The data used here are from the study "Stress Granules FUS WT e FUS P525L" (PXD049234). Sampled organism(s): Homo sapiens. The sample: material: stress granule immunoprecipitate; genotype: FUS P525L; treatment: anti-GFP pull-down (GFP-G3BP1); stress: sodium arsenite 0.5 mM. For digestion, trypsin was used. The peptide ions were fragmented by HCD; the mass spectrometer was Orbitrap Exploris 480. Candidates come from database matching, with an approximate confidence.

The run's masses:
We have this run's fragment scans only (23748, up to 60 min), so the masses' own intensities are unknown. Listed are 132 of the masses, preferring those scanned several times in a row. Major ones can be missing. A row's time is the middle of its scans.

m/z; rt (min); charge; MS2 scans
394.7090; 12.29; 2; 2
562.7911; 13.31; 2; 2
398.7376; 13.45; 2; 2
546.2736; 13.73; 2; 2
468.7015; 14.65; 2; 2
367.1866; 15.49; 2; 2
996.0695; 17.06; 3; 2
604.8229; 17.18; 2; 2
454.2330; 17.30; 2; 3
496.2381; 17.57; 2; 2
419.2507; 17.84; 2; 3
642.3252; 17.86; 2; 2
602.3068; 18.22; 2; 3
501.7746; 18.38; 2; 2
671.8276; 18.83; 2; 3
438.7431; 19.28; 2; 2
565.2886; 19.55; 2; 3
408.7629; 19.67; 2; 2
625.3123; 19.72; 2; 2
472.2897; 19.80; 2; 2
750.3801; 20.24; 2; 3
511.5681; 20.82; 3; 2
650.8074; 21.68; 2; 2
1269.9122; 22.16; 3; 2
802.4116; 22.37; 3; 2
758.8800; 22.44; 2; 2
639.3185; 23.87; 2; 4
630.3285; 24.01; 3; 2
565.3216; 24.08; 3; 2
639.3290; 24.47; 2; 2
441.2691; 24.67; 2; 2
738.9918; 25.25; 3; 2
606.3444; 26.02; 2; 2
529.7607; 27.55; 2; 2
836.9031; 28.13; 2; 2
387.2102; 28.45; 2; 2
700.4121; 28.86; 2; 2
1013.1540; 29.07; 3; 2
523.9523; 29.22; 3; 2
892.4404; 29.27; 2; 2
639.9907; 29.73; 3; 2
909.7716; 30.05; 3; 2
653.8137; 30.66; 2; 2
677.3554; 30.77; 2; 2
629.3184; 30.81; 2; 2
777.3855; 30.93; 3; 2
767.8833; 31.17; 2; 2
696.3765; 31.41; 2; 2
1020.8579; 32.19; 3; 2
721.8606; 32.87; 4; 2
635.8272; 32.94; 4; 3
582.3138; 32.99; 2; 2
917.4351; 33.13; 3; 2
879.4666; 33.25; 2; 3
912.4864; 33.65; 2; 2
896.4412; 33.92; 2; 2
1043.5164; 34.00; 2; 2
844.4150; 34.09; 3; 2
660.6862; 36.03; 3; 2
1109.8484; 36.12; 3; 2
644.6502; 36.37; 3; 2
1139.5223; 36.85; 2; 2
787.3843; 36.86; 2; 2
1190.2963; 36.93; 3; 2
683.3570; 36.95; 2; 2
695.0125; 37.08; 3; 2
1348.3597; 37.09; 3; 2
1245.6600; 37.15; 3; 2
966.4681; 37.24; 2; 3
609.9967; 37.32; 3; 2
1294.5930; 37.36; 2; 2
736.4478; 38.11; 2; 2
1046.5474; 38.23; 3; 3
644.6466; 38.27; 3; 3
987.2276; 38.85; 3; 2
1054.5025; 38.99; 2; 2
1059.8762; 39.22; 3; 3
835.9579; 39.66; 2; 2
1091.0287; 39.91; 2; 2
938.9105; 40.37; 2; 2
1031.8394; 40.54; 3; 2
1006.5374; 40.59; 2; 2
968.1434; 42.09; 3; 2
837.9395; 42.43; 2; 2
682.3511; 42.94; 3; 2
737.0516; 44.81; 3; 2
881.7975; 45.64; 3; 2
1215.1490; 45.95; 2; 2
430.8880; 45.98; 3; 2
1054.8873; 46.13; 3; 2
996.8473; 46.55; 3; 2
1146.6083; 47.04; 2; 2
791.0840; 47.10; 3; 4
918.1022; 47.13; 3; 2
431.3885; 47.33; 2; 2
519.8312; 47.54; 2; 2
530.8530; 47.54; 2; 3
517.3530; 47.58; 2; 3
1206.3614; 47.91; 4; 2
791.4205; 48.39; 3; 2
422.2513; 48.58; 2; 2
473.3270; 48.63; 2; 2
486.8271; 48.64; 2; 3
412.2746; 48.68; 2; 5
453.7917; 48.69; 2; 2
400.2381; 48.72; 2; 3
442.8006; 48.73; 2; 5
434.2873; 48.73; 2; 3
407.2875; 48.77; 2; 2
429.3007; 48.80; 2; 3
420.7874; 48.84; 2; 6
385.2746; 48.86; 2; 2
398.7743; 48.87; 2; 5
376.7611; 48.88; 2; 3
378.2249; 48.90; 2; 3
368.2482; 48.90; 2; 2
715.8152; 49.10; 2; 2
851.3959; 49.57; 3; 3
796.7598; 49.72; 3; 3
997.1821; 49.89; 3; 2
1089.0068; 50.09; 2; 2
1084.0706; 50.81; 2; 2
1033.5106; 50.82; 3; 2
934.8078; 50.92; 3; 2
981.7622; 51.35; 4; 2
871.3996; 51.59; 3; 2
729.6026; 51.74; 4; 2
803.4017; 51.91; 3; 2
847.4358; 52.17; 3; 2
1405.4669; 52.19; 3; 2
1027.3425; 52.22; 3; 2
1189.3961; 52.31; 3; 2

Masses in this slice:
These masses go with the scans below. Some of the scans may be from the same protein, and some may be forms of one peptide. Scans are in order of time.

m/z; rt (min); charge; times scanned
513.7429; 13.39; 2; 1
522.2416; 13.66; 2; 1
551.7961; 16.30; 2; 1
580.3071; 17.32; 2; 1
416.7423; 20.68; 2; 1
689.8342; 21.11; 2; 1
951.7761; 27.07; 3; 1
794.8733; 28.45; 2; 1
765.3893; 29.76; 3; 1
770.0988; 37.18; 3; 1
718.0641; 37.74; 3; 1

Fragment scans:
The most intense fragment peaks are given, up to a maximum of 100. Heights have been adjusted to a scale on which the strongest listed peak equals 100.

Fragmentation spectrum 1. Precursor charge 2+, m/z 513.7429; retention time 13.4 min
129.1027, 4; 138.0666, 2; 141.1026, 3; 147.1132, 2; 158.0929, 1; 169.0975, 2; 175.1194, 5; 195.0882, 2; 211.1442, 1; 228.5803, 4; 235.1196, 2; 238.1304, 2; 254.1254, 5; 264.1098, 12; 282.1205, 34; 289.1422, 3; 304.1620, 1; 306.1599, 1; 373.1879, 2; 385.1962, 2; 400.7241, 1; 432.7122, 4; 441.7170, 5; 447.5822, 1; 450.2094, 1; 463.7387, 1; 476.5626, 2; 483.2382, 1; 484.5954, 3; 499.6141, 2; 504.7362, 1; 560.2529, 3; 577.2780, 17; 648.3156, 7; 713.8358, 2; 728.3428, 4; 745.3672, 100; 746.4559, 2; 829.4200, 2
Matched peaks: 745.3672 [y7], 282.1205 [b3], 577.2780 [y5], 264.1098 [b3-H2O], 648.3156 [y6], 175.1194 [y1], 254.1254 [a3], 441.7170 [y8(2+)], 432.7122 [y8-H2O(2+)], 728.3428 [y7-NH3], 141.1026 [int PA-CO], 560.2529 [y5-NH3], 289.1422 [y5(2+)], 235.1196 [int HP], 373.1879 [y7(2+)], 169.0975 [int PA], 195.0882 [int GH], 450.2094 [b5], 504.7362 [precursor-H2O(2+)], 306.1599 [y2], 158.0929 [y1-NH3]
Proposed sequence: SGHPAPSSMR (confidence 99%)
Protein: Centrobin (CNTROB, Q8N137)

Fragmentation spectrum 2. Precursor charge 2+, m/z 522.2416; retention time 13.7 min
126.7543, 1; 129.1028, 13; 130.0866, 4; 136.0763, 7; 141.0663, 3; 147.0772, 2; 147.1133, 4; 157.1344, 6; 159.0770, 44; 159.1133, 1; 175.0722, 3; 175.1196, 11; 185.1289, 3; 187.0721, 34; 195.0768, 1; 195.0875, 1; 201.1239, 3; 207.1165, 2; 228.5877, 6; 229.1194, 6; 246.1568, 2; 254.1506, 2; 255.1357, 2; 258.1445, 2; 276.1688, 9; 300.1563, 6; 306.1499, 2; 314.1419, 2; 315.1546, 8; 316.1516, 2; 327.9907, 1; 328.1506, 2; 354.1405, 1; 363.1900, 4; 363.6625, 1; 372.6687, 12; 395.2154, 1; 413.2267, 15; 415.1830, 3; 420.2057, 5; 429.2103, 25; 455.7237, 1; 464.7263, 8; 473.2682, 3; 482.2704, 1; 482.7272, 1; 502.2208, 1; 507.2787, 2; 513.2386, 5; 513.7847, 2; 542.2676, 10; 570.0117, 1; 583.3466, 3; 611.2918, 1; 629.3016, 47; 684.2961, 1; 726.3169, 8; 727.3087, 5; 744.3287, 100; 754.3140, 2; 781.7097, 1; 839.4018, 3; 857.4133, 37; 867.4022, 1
Matched peaks: 744.3287 [y6], 629.3016 [y5], 159.0770 [a2], 857.4133 [y7], 187.0721 [b2], 429.2103 [y7(2+)], 413.2267 [y3], 372.6687 [y6(2+)], 175.1196 [y1], 542.2676 [y4], 276.1688 [y2], 315.1546 [y5(2+)], 464.7263 [y8(2+)], 726.3169 [y6-H2O], 229.1194 [int LD], 300.1563 [b3], 157.1344 [int AL-CO], 727.3087 [y6-NH3], 420.2057 [y7-H2O(2+)], 513.2386 [precursor-H2O(2+)], 185.1289 [int AL], 839.4018 [y7-H2O], 415.1830 [b4], 201.1239 [int LD-CO], 306.1499 [y5-H2O(2+)], 316.1516 [int LDS], 611.2918 [y5-H2O], 395.2154 [y3-H2O], 363.6625 [y6-H2O(2+)], 354.1405 [int SEH], 455.7237 [y8-H2O(2+)], 502.2208 [b5]
Proposed sequence: DALDSEHTR (confidence 99%)
Protein: Centrobin (CNTROB, Q8N137)

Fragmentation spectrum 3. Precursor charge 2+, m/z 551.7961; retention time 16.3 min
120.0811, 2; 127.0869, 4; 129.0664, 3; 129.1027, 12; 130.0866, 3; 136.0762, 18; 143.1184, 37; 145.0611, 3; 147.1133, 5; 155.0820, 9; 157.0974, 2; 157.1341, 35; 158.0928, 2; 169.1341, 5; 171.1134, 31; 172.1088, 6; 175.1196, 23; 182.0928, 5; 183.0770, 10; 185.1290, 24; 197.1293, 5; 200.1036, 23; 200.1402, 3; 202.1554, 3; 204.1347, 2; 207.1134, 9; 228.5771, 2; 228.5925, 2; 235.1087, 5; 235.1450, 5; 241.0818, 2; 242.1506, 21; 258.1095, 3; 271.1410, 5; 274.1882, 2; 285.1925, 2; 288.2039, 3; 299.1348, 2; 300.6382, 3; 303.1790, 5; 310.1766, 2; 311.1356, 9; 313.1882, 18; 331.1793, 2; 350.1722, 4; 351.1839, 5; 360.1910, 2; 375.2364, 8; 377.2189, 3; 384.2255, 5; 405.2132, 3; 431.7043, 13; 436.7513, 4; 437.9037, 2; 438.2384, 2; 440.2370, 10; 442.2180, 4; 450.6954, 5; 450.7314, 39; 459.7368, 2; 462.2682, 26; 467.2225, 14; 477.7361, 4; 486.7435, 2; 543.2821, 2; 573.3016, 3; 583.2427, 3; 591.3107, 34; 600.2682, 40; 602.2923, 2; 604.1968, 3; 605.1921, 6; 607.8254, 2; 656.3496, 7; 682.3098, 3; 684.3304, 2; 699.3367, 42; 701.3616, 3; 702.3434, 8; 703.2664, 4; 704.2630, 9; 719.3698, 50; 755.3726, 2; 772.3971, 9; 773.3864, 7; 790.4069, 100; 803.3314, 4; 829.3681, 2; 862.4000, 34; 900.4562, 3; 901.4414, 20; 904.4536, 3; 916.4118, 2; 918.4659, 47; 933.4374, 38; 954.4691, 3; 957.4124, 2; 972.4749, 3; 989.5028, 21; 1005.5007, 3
Matched peaks: 790.4069 [y7], 719.3698 [y6], 918.4659 [y8], 450.7314 [y8-H2O(2+)], 157.1341 [a2], 591.3107 [y5], 462.2682 [y4], 185.1290 [b2], 200.1036 [int AQ], 175.1196 [y1], 989.5028 [y9], 901.4414 [y8-NH3], 313.1882 [b3], 772.3971 [y7-H2O], 702.3434 [y6-NH3], 375.2364 [y3], 773.3864 [y7-NH3], 172.1088 [int AQ-CO], 351.1839 [y6-H2O(2+)], 384.2255 [b4], 271.1410 [int AQA], 701.3616 [y6-H2O], 573.3016 [y5-H2O], 900.4562 [y8-H2O], 288.2039 [y2], 972.4749 [y9-NH3], 258.1095 [int QE], 459.7368 [y8(2+)], 543.2821 [precursor-NH3(2+)], 486.7435 [y9-NH3(2+)], 158.0928 [y1-NH3], 360.1910 [y6(2+)], 285.1925 [a3]
Proposed sequence: LAQAQESSLR (confidence 99%)
Protein: Centrobin (CNTROB, Q8N137)

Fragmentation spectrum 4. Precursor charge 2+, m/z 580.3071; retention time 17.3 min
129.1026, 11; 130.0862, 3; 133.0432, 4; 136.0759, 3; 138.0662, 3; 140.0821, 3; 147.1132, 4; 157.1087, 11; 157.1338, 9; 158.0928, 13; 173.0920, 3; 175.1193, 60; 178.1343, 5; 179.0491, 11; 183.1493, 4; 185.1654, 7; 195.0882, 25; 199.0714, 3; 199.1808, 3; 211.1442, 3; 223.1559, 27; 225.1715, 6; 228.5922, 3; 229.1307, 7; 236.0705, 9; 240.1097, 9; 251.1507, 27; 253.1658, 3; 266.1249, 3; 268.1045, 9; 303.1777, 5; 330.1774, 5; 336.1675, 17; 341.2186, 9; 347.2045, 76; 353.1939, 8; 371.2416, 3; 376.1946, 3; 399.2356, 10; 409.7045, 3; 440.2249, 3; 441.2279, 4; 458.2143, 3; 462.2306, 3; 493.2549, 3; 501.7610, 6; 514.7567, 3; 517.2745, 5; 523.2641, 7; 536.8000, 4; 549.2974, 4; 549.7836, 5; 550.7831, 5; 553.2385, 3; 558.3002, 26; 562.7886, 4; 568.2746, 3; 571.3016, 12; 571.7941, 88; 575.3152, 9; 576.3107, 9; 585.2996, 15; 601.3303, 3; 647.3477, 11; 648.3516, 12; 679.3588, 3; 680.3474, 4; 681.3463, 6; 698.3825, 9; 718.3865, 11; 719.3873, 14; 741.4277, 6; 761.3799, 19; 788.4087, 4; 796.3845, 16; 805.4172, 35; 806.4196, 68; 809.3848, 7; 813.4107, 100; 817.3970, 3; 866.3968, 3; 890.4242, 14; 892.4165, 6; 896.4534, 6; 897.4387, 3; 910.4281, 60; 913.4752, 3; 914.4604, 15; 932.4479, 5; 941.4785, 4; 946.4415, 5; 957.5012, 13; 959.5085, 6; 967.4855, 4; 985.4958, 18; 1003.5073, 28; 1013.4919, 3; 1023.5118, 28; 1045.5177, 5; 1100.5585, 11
Matched peaks: 813.4107 [b7], 571.7941 [precursor-NH3(2+)], 347.2045 [y3], 175.1193 [y1], 1003.5073 [y9], 761.3799 [y7], 985.4958 [b9], 796.3845 [b7-NH3], 914.4604 [b8], 585.2996 [b5], 890.4242 [y8], 158.0928 [y1-NH3], 957.5012 [a9], 571.3016 [precursor-H2O(2+)], 157.1087 [y1-H2O], 399.2356 [b3], 575.3152 [y5], 698.3825 [b6], 229.1307 [y2-NH3], 896.4534 [b8-H2O], 330.1774 [y3-NH3], 967.4855 [b9-H2O], 897.4387 [b8-NH3], 173.0920 [int TA], 253.1658 [b2-NH3], 462.2306 [y4], 493.2549 [b9(2+)], 371.2416 [a3], 568.2746 [b5-NH3]
Proposed sequence: RLEGELDTAR (confidence 99%)
Protein: Centrobin (CNTROB, Q8N137)

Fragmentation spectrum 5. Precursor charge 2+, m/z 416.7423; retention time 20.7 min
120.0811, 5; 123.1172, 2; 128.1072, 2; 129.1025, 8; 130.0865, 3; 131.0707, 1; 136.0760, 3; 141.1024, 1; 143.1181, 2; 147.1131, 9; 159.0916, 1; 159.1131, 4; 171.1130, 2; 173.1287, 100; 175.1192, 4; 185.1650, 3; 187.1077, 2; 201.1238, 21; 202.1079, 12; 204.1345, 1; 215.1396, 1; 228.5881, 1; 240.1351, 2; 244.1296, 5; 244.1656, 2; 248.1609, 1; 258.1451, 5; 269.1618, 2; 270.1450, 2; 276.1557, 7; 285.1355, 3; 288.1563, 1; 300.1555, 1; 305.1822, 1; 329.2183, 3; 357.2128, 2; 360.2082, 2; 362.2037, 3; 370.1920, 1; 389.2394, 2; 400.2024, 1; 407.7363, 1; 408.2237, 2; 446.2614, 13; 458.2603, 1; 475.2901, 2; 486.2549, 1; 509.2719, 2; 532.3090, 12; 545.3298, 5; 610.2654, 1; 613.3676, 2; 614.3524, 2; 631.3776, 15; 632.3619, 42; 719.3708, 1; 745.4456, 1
Matched peaks: 173.1287 [a2], 632.3619 [y6], 201.1238 [b2], 446.2614 [y4], 147.1131 [y1], 129.1025 [y1-H2O], 276.1557 [y2], 545.3298 [y5], 258.1451 [y2-H2O], 244.1296 [int SVG], 159.1131 [int SV-CO], 130.0865 [y1-NH3], 143.1181 [int GL-CO], 171.1130 [int GL], 270.1450 [b3-H2O], 357.2128 [int LSVG], 187.1077 [int SV], 614.3524 [y6-H2O], 389.2394 [y3], 288.1563 [b3], 745.4456 [y7], 407.7363 [precursor-H2O(2+)], 300.1555 [int GLE]
Proposed sequence: SLSVGLEK (confidence 99%)
Protein: Centrobin (CNTROB, Q8N137)

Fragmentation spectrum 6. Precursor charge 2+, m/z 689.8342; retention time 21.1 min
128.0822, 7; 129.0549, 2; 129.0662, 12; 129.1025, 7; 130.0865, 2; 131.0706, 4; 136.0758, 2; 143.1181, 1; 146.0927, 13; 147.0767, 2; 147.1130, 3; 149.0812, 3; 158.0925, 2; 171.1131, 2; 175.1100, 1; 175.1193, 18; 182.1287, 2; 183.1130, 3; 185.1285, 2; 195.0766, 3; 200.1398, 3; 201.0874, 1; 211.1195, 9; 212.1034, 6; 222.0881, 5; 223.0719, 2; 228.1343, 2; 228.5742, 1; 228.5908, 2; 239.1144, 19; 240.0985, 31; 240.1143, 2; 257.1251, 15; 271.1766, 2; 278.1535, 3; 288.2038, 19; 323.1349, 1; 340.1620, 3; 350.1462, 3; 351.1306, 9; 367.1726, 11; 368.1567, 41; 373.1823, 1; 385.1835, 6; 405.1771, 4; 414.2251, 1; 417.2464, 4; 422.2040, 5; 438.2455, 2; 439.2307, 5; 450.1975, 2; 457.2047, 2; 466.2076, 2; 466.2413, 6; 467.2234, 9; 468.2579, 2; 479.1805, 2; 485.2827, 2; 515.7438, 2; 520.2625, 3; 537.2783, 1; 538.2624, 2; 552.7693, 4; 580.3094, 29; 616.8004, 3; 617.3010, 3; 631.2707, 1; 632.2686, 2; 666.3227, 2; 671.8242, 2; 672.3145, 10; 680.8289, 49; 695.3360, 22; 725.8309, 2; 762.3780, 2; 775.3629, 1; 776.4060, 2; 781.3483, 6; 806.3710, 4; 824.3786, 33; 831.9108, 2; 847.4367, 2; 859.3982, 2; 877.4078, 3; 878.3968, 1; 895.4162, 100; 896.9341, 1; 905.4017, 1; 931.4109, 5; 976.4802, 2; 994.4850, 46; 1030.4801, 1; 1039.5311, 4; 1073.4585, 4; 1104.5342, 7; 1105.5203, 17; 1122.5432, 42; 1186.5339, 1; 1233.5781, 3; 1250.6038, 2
Matched peaks: 895.4162 [y7], 680.8289 [precursor-H2O(2+)], 994.4850 [y8], 1122.5432 [y9], 368.1567 [b3-NH3], 824.3786 [y6], 240.0985 [b2-NH3], 580.3094 [y4], 695.3360 [y5], 239.1144 [b2-H2O], 288.2038 [y2], 175.1193 [y1], 1105.5203 [y9-NH3], 257.1251 [b2], 367.1726 [b3-H2O], 467.2234 [b4-NH3], 1104.5342 [y9-H2O], 385.1835 [b3], 781.3483 [b7-H2O], 466.2413 [b4-H2O], 417.2464 [y3], 806.3710 [y6-H2O], 552.7693 [y9-H2O(2+)], 1073.4585 [b9-H2O], 200.1398 [int QV-CO], 617.3010 [y10-H2O(2+) M+1], 616.8004 [y10-H2O(2+)], 1233.5781 [y10-NH3], 877.4078 [y7-H2O], 271.1766 [y2-NH3], 228.1343 [int QV], 158.0925 [y1-NH3], 976.4802 [y8-H2O], 666.3227 [b6-H2O], 538.2624 [b5-NH3], 136.0758 [imm Y], 1250.6038 [y10], 479.1805 [int AEDY], 171.1131 [int VA], 878.3968 [y7-NH3], 201.0874 [int AE], 143.1181 [int VA-CO], 1186.5339 [b10-H2O], 537.2783 [b5-H2O]
Proposed sequence: QQQVAEDYELR (confidence 99%)
Protein: Centrobin (CNTROB, Q8N137)

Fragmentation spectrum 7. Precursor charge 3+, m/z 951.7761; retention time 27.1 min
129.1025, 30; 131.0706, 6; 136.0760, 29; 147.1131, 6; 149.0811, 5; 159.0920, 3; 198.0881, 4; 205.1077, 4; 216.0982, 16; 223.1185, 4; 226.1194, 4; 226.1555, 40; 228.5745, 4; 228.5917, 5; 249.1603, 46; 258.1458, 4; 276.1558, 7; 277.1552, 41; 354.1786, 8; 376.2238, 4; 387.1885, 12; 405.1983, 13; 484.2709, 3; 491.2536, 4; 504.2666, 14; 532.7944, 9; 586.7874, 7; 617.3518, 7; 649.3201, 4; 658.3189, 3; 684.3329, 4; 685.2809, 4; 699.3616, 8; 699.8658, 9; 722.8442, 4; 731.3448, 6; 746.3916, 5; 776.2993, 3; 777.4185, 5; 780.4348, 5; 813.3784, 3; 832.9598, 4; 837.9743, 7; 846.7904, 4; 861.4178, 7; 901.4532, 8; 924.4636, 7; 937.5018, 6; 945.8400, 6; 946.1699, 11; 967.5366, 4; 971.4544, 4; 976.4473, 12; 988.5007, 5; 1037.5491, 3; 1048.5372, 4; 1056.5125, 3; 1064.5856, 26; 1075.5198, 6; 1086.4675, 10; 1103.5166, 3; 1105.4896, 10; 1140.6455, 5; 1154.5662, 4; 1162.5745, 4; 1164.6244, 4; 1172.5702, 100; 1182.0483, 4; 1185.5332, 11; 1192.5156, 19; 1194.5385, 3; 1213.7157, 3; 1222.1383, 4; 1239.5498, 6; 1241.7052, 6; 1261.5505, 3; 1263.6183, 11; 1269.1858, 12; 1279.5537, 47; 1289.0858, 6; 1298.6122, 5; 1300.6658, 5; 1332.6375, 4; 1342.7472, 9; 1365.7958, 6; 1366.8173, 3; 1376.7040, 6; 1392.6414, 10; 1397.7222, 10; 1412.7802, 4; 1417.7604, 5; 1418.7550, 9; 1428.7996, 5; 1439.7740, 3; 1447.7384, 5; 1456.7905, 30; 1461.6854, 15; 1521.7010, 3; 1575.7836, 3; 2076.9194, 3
Matched peaks: 1279.5537 [y11], 249.1603 [a2], 277.1552 [b2], 129.1025 [y1-H2O], 136.0760 [imm Y], 1192.5156 [y10], 1461.6854 [b14], 504.2666 [y4], 405.1983 [y3], 976.4473 [y8], 387.1885 [y3-H2O], 1392.6414 [y12], 1105.4896 [y9], 276.1558 [y2], 617.3518 [y5], 861.4178 [y7], 731.3448 [b14(2+)], 1239.5498 [y23(2+)], 1289.0858 [y24(2+)], 147.1131 [y1], 777.4185 [b7], 988.5007 [b9], 746.3916 [y6], 1332.6375 [b13], 376.2238 [b3], 258.1458 [y2-H2O], 1182.0483 [y22(2+)], 491.2536 [b4], 722.8442 [b14-NH3(2+)], 649.3201 [b6], 2076.9194 [y19], 1521.7010 [y13], 1261.5505 [y11-H2O], 658.3189 [b13-NH3(2+)]
Proposed sequence: YLVDGTKPNAGSEEISSEDDELVEEK (confidence 99%)
Protein: Protein AATF (AATF, Q9NY61)
Further peaks fit a co-eluting peptide: NTTPLPRPPPGLTNPKPSSPWSSTAPR, charge 3, m/z 951.84; its peaks: 216.0982 [b2], 780.4348 [b7], 901.4532 [y8], 1075.5198 [y10], 1172.5702 [y11], 1241.7052 [b12], 1300.6658 [y12], 1342.7472 [b13], 1397.7222 [y13], 1456.7905 [b14]

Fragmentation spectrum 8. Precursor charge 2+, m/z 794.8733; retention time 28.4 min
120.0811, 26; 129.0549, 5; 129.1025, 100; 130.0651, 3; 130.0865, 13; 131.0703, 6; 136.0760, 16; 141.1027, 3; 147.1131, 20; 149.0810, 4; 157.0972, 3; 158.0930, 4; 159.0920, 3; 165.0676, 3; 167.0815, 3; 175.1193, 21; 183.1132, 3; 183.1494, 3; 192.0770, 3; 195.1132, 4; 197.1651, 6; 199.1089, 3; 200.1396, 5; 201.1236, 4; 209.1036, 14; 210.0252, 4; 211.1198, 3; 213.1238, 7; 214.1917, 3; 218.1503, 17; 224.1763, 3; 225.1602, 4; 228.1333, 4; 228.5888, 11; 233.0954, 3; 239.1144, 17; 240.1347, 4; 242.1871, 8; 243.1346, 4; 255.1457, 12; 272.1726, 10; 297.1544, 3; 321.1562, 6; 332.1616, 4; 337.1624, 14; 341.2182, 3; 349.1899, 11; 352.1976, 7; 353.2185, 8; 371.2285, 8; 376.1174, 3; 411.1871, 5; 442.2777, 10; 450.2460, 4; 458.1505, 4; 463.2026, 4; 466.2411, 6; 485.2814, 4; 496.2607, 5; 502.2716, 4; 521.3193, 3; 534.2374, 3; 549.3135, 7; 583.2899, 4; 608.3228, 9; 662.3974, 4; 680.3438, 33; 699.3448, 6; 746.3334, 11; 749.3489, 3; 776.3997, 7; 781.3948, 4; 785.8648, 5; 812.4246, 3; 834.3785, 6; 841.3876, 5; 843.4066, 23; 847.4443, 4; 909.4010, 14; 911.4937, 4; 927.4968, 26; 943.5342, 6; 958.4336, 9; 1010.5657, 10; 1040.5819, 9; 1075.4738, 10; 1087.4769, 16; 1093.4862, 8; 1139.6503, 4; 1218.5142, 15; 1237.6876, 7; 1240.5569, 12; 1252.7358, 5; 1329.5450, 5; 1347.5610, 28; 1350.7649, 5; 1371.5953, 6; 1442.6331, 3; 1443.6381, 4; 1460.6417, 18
Matched peaks: 129.1025 [y1-H2O], 680.3438 [y6], 1347.5610 [y11], 120.0811 [imm F], 843.4066 [y7], 147.1131 [y1], 1460.6417 [y12], 218.1503 [y2], 136.0760 [imm Y], 1087.4769 [y9], 1218.5142 [y10], 909.4010 [b7], 130.0865 [y1-NH3], 1240.5569 [b10], 746.3334 [b6], 349.1899 [y3], 1075.4738 [b9-H2O], 958.4336 [y8], 242.1871 [b2], 371.2285 [b3], 1093.4862 [b9], 353.2185 [b3-H2O], 1371.5953 [b11], 200.1396 [y2-H2O], 785.8648 [precursor-H2O(2+)], 496.2607 [y4], 1329.5450 [y11-H2O], 225.1602 [b2-NH3], 201.1236 [y2-NH3], 1443.6381 [b12 M+1], 502.2716 [b4], 583.2899 [y5], 332.1616 [y3-NH3], 243.1346 [int LE], 463.2026 [int PSFM], 214.1917 [a2], 1442.6331 [b12], 224.1763 [b2-H2O], 534.2374 [int PSFMA], 376.1174 [int MED]
Proposed sequence: KLEMEDYPSFMAK (confidence 99%)
Protein: Protein AATF (AATF, Q9NY61)

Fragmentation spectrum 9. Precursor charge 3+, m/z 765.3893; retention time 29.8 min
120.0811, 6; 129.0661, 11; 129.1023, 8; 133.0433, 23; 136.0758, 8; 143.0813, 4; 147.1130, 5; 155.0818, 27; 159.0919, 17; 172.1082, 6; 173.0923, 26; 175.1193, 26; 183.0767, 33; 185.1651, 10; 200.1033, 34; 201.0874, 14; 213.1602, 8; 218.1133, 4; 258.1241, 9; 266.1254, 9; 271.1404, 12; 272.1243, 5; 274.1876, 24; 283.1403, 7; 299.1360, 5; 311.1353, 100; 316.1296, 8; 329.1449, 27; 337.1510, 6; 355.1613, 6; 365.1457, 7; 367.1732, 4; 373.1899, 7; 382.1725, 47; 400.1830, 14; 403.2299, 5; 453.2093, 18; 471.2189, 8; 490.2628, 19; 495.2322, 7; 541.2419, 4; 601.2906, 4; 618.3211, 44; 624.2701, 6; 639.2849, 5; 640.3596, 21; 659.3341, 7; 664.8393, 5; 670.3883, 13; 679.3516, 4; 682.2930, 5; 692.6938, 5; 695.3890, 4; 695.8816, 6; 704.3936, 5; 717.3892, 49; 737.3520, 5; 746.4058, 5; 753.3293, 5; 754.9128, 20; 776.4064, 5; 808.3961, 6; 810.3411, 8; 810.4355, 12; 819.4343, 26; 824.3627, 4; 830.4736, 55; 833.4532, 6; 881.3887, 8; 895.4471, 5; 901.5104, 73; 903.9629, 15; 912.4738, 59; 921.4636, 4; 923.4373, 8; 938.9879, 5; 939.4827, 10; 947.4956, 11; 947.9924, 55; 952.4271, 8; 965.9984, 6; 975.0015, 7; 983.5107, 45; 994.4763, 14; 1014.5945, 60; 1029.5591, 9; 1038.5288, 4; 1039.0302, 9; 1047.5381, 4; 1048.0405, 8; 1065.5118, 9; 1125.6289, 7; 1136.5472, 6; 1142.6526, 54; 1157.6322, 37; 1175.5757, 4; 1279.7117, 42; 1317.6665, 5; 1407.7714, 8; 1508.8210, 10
Matched peaks: 311.1353 [b3-H2O], 901.5104 [y8], 1014.5945 [y9], 912.4738 [y15(2+)], 947.9924 [y16(2+)], 830.4736 [y7], 1142.6526 [y10], 717.3892 [y6], 382.1725 [b4-H2O], 983.5107 [y17(2+)], 618.3211 [y5], 1279.7117 [y11], 200.1033 [int AQ], 183.0767 [b2-H2O], 329.1449 [b3], 173.0923 [a2], 819.4343 [y14(2+)], 175.1193 [y1], 274.1876 [y2], 640.3596 [y11(2+)], 754.9128 [y13(2+)], 490.2628 [y4], 453.2093 [b5-H2O], 159.0919 [imm W], 903.9629 [y15-NH3(2+)], 400.1830 [b4], 201.0874 [b2], 271.1404 [int AQA], 810.4355 [y14-H2O(2+)], 939.4827 [y16-NH3(2+)], 1508.8210 [y13], 185.1651 [int LV-CO], 258.1241 [int AW], 266.1254 [int QH], 1039.0302 [y18-NH3(2+)], 471.2189 [b5], 316.1296 [int WE], 213.1602 [int LV], 1407.7714 [y12], 1048.0405 [y18(2+) M+1], 975.0015 [y17-NH3(2+)], 1125.6289 [y10-NH3], 495.2322 [int TQHQ], 172.1082 [int AQ-CO], 695.8816 [y12-NH3(2+)], 704.3936 [y12(2+)], 639.2849 [b6-H2O], 938.9879 [y16-H2O(2+)], 403.2299 [y3], 746.4058 [y13-NH3(2+)], 695.3890 [y12-H2O(2+)], 143.0813 [int AA], 1038.5288 [y18-H2O(2+)], 367.1732 [int TQH], 1047.5381 [y18(2+)], 601.2906 [y5-NH3]
Proposed sequence: EAQAAWETQHQLALVQSEVR (confidence 99%)
Protein: Centrobin (CNTROB, Q8N137)

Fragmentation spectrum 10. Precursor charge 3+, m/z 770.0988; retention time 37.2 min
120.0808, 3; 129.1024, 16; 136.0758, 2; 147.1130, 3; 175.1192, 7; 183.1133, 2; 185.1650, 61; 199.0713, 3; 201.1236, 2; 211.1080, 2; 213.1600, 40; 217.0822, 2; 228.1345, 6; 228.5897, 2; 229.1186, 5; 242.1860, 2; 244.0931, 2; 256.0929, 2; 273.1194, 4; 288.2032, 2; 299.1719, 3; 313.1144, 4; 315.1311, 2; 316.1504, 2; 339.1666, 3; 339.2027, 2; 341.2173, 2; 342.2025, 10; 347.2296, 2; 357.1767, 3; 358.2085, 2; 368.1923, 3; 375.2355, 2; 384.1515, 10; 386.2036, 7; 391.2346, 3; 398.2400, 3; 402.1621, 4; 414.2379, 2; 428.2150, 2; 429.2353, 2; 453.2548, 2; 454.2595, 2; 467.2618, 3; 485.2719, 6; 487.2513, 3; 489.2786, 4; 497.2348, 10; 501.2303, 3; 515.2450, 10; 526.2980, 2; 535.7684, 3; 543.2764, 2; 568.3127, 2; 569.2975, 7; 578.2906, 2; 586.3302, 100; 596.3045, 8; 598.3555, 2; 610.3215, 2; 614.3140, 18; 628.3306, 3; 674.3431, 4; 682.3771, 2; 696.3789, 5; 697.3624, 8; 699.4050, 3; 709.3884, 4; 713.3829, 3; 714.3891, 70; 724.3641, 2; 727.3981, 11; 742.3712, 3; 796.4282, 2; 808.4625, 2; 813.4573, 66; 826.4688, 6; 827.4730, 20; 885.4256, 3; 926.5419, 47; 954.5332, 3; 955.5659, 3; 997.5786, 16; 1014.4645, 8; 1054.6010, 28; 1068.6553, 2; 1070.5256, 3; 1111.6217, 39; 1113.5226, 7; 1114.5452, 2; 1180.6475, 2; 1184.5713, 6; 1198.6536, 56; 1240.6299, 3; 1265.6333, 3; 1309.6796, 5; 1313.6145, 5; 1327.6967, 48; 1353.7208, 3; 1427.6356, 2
Matched peaks: 827.4730 [y7], 386.2036 [b6(2+)], 175.1192 [y1], 674.3431 [b5], 1070.5256 [b9], 535.7684 [b9(2+)], 955.5659 [y8], 1240.6299 [b11], 120.0808 [b2-NH3(2+)], 1353.7208 [b12], 1068.6553 [y9], 414.2379 [y7(2+)]
Proposed sequence: RVWTMPPMAVALKPVLQQSR (confidence 90%)
Protein: Centrobin (CNTROB, Q8N137)

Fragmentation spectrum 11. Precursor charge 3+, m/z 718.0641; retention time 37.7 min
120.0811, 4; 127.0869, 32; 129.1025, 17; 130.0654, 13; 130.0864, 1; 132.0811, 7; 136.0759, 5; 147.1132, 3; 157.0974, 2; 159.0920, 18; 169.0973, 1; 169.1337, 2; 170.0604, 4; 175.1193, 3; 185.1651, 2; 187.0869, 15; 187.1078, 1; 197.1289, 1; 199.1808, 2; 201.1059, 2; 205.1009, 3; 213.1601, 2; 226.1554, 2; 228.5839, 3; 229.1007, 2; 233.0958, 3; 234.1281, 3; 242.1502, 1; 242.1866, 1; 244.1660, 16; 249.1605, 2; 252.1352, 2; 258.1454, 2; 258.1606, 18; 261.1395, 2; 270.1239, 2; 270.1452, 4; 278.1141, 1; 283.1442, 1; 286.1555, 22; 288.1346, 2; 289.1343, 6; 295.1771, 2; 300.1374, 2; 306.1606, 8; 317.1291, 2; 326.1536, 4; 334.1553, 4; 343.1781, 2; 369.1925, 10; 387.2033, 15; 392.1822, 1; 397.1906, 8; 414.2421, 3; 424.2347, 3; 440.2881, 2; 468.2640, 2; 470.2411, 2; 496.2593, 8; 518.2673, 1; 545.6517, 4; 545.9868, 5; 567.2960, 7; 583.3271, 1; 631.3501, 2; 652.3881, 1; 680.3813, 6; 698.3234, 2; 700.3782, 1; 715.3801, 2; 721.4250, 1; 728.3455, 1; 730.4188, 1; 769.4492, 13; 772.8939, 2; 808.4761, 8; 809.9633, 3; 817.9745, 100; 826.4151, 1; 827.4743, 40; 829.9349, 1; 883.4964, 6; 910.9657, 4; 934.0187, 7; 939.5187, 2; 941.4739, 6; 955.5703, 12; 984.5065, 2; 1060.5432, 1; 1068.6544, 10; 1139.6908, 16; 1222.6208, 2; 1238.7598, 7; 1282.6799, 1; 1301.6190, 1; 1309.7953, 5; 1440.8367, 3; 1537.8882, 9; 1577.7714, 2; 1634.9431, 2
Relative to scan 10, the neutral mass is about 156.10 Da lighter. The peaks in common include scan 10's y1, y7, y7(2+), y8 and y9.
Matched peaks: 827.4743 [y7], 286.1555 [b2], 159.0920 [imm W], 258.1606 [a2], 1139.6908 [y10], 387.2033 [b3], 769.4492 [y14(2+)], 955.5703 [y8], 369.1925 [b3-H2O], 1068.6544 [y9], 1537.8882 [y14], 496.2593 [int PPMAV], 397.1906 [int PPMA], 1238.7598 [y11], 567.2960 [int PPMAVA], 934.0187 [y17(2+)], 883.4964 [y16(2+)], 1309.7953 [y12], 326.1536 [int MPP], 175.1193 [y1], 205.1009 [int TM-CO], 233.0958 [int TM], 414.2421 [y7(2+)], 1440.8367 [y13], 631.3501 [y5], 288.1346 [int WT], 226.1554 [int KP], 185.1651 [int VL-CO], 213.1601 [int VL], 201.1059 [int MP-CO], 300.1374 [int PMA], 169.1337 [int PV-CO], 229.1007 [int MP], 270.1239 [int WT-H2O], 470.2411 [int PMAVA], 197.1289 [int PV], 583.3271 [int PMAVAL], 242.1502 [int LQ], 242.1866 [int LK], 730.4188 [y6], 518.2673 [y4]
Proposed sequence: VWTMPPMAVALKPVLQQSR (confidence 99%)
Protein: Centrobin (CNTROB, Q8N137)

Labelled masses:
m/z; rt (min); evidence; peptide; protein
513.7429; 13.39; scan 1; SGHPAPSSMR; CNTROB
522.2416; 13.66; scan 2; DALDSEHTR; CNTROB
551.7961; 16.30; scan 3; LAQAQESSLR; CNTROB
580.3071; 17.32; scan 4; RLEGELDTAR; CNTROB
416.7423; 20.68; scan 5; SLSVGLEK; CNTROB
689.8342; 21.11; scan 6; QQQVAEDYELR; CNTROB
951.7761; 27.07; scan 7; YLVDGTKPNAGSEEISSEDDELVEEK; AATF
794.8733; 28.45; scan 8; KLEMEDYPSFMAK; AATF
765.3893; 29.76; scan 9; EAQAAWETQHQLALVQSEVR; CNTROB
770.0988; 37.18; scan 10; RVWTMPPMAVALKPVLQQSR; CNTROB
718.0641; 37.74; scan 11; VWTMPPMAVALKPVLQQSR; CNTROB

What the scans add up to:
- Scans 1, 2, 3, 4, 5, 6, 9, 10 and 11: 9 peptides of Centrobin (CNTROB, Q8N137). These scans cover residues 78-85, 188-196, 394-423, 463-472, 514-524, 598-617 and 887-896 of its 903 residues.
- Scans 7 and 8: 2 peptides of Protein AATF (AATF, Q9NY61). These scans cover residues 305-330 and 342-354 of its 560 residues.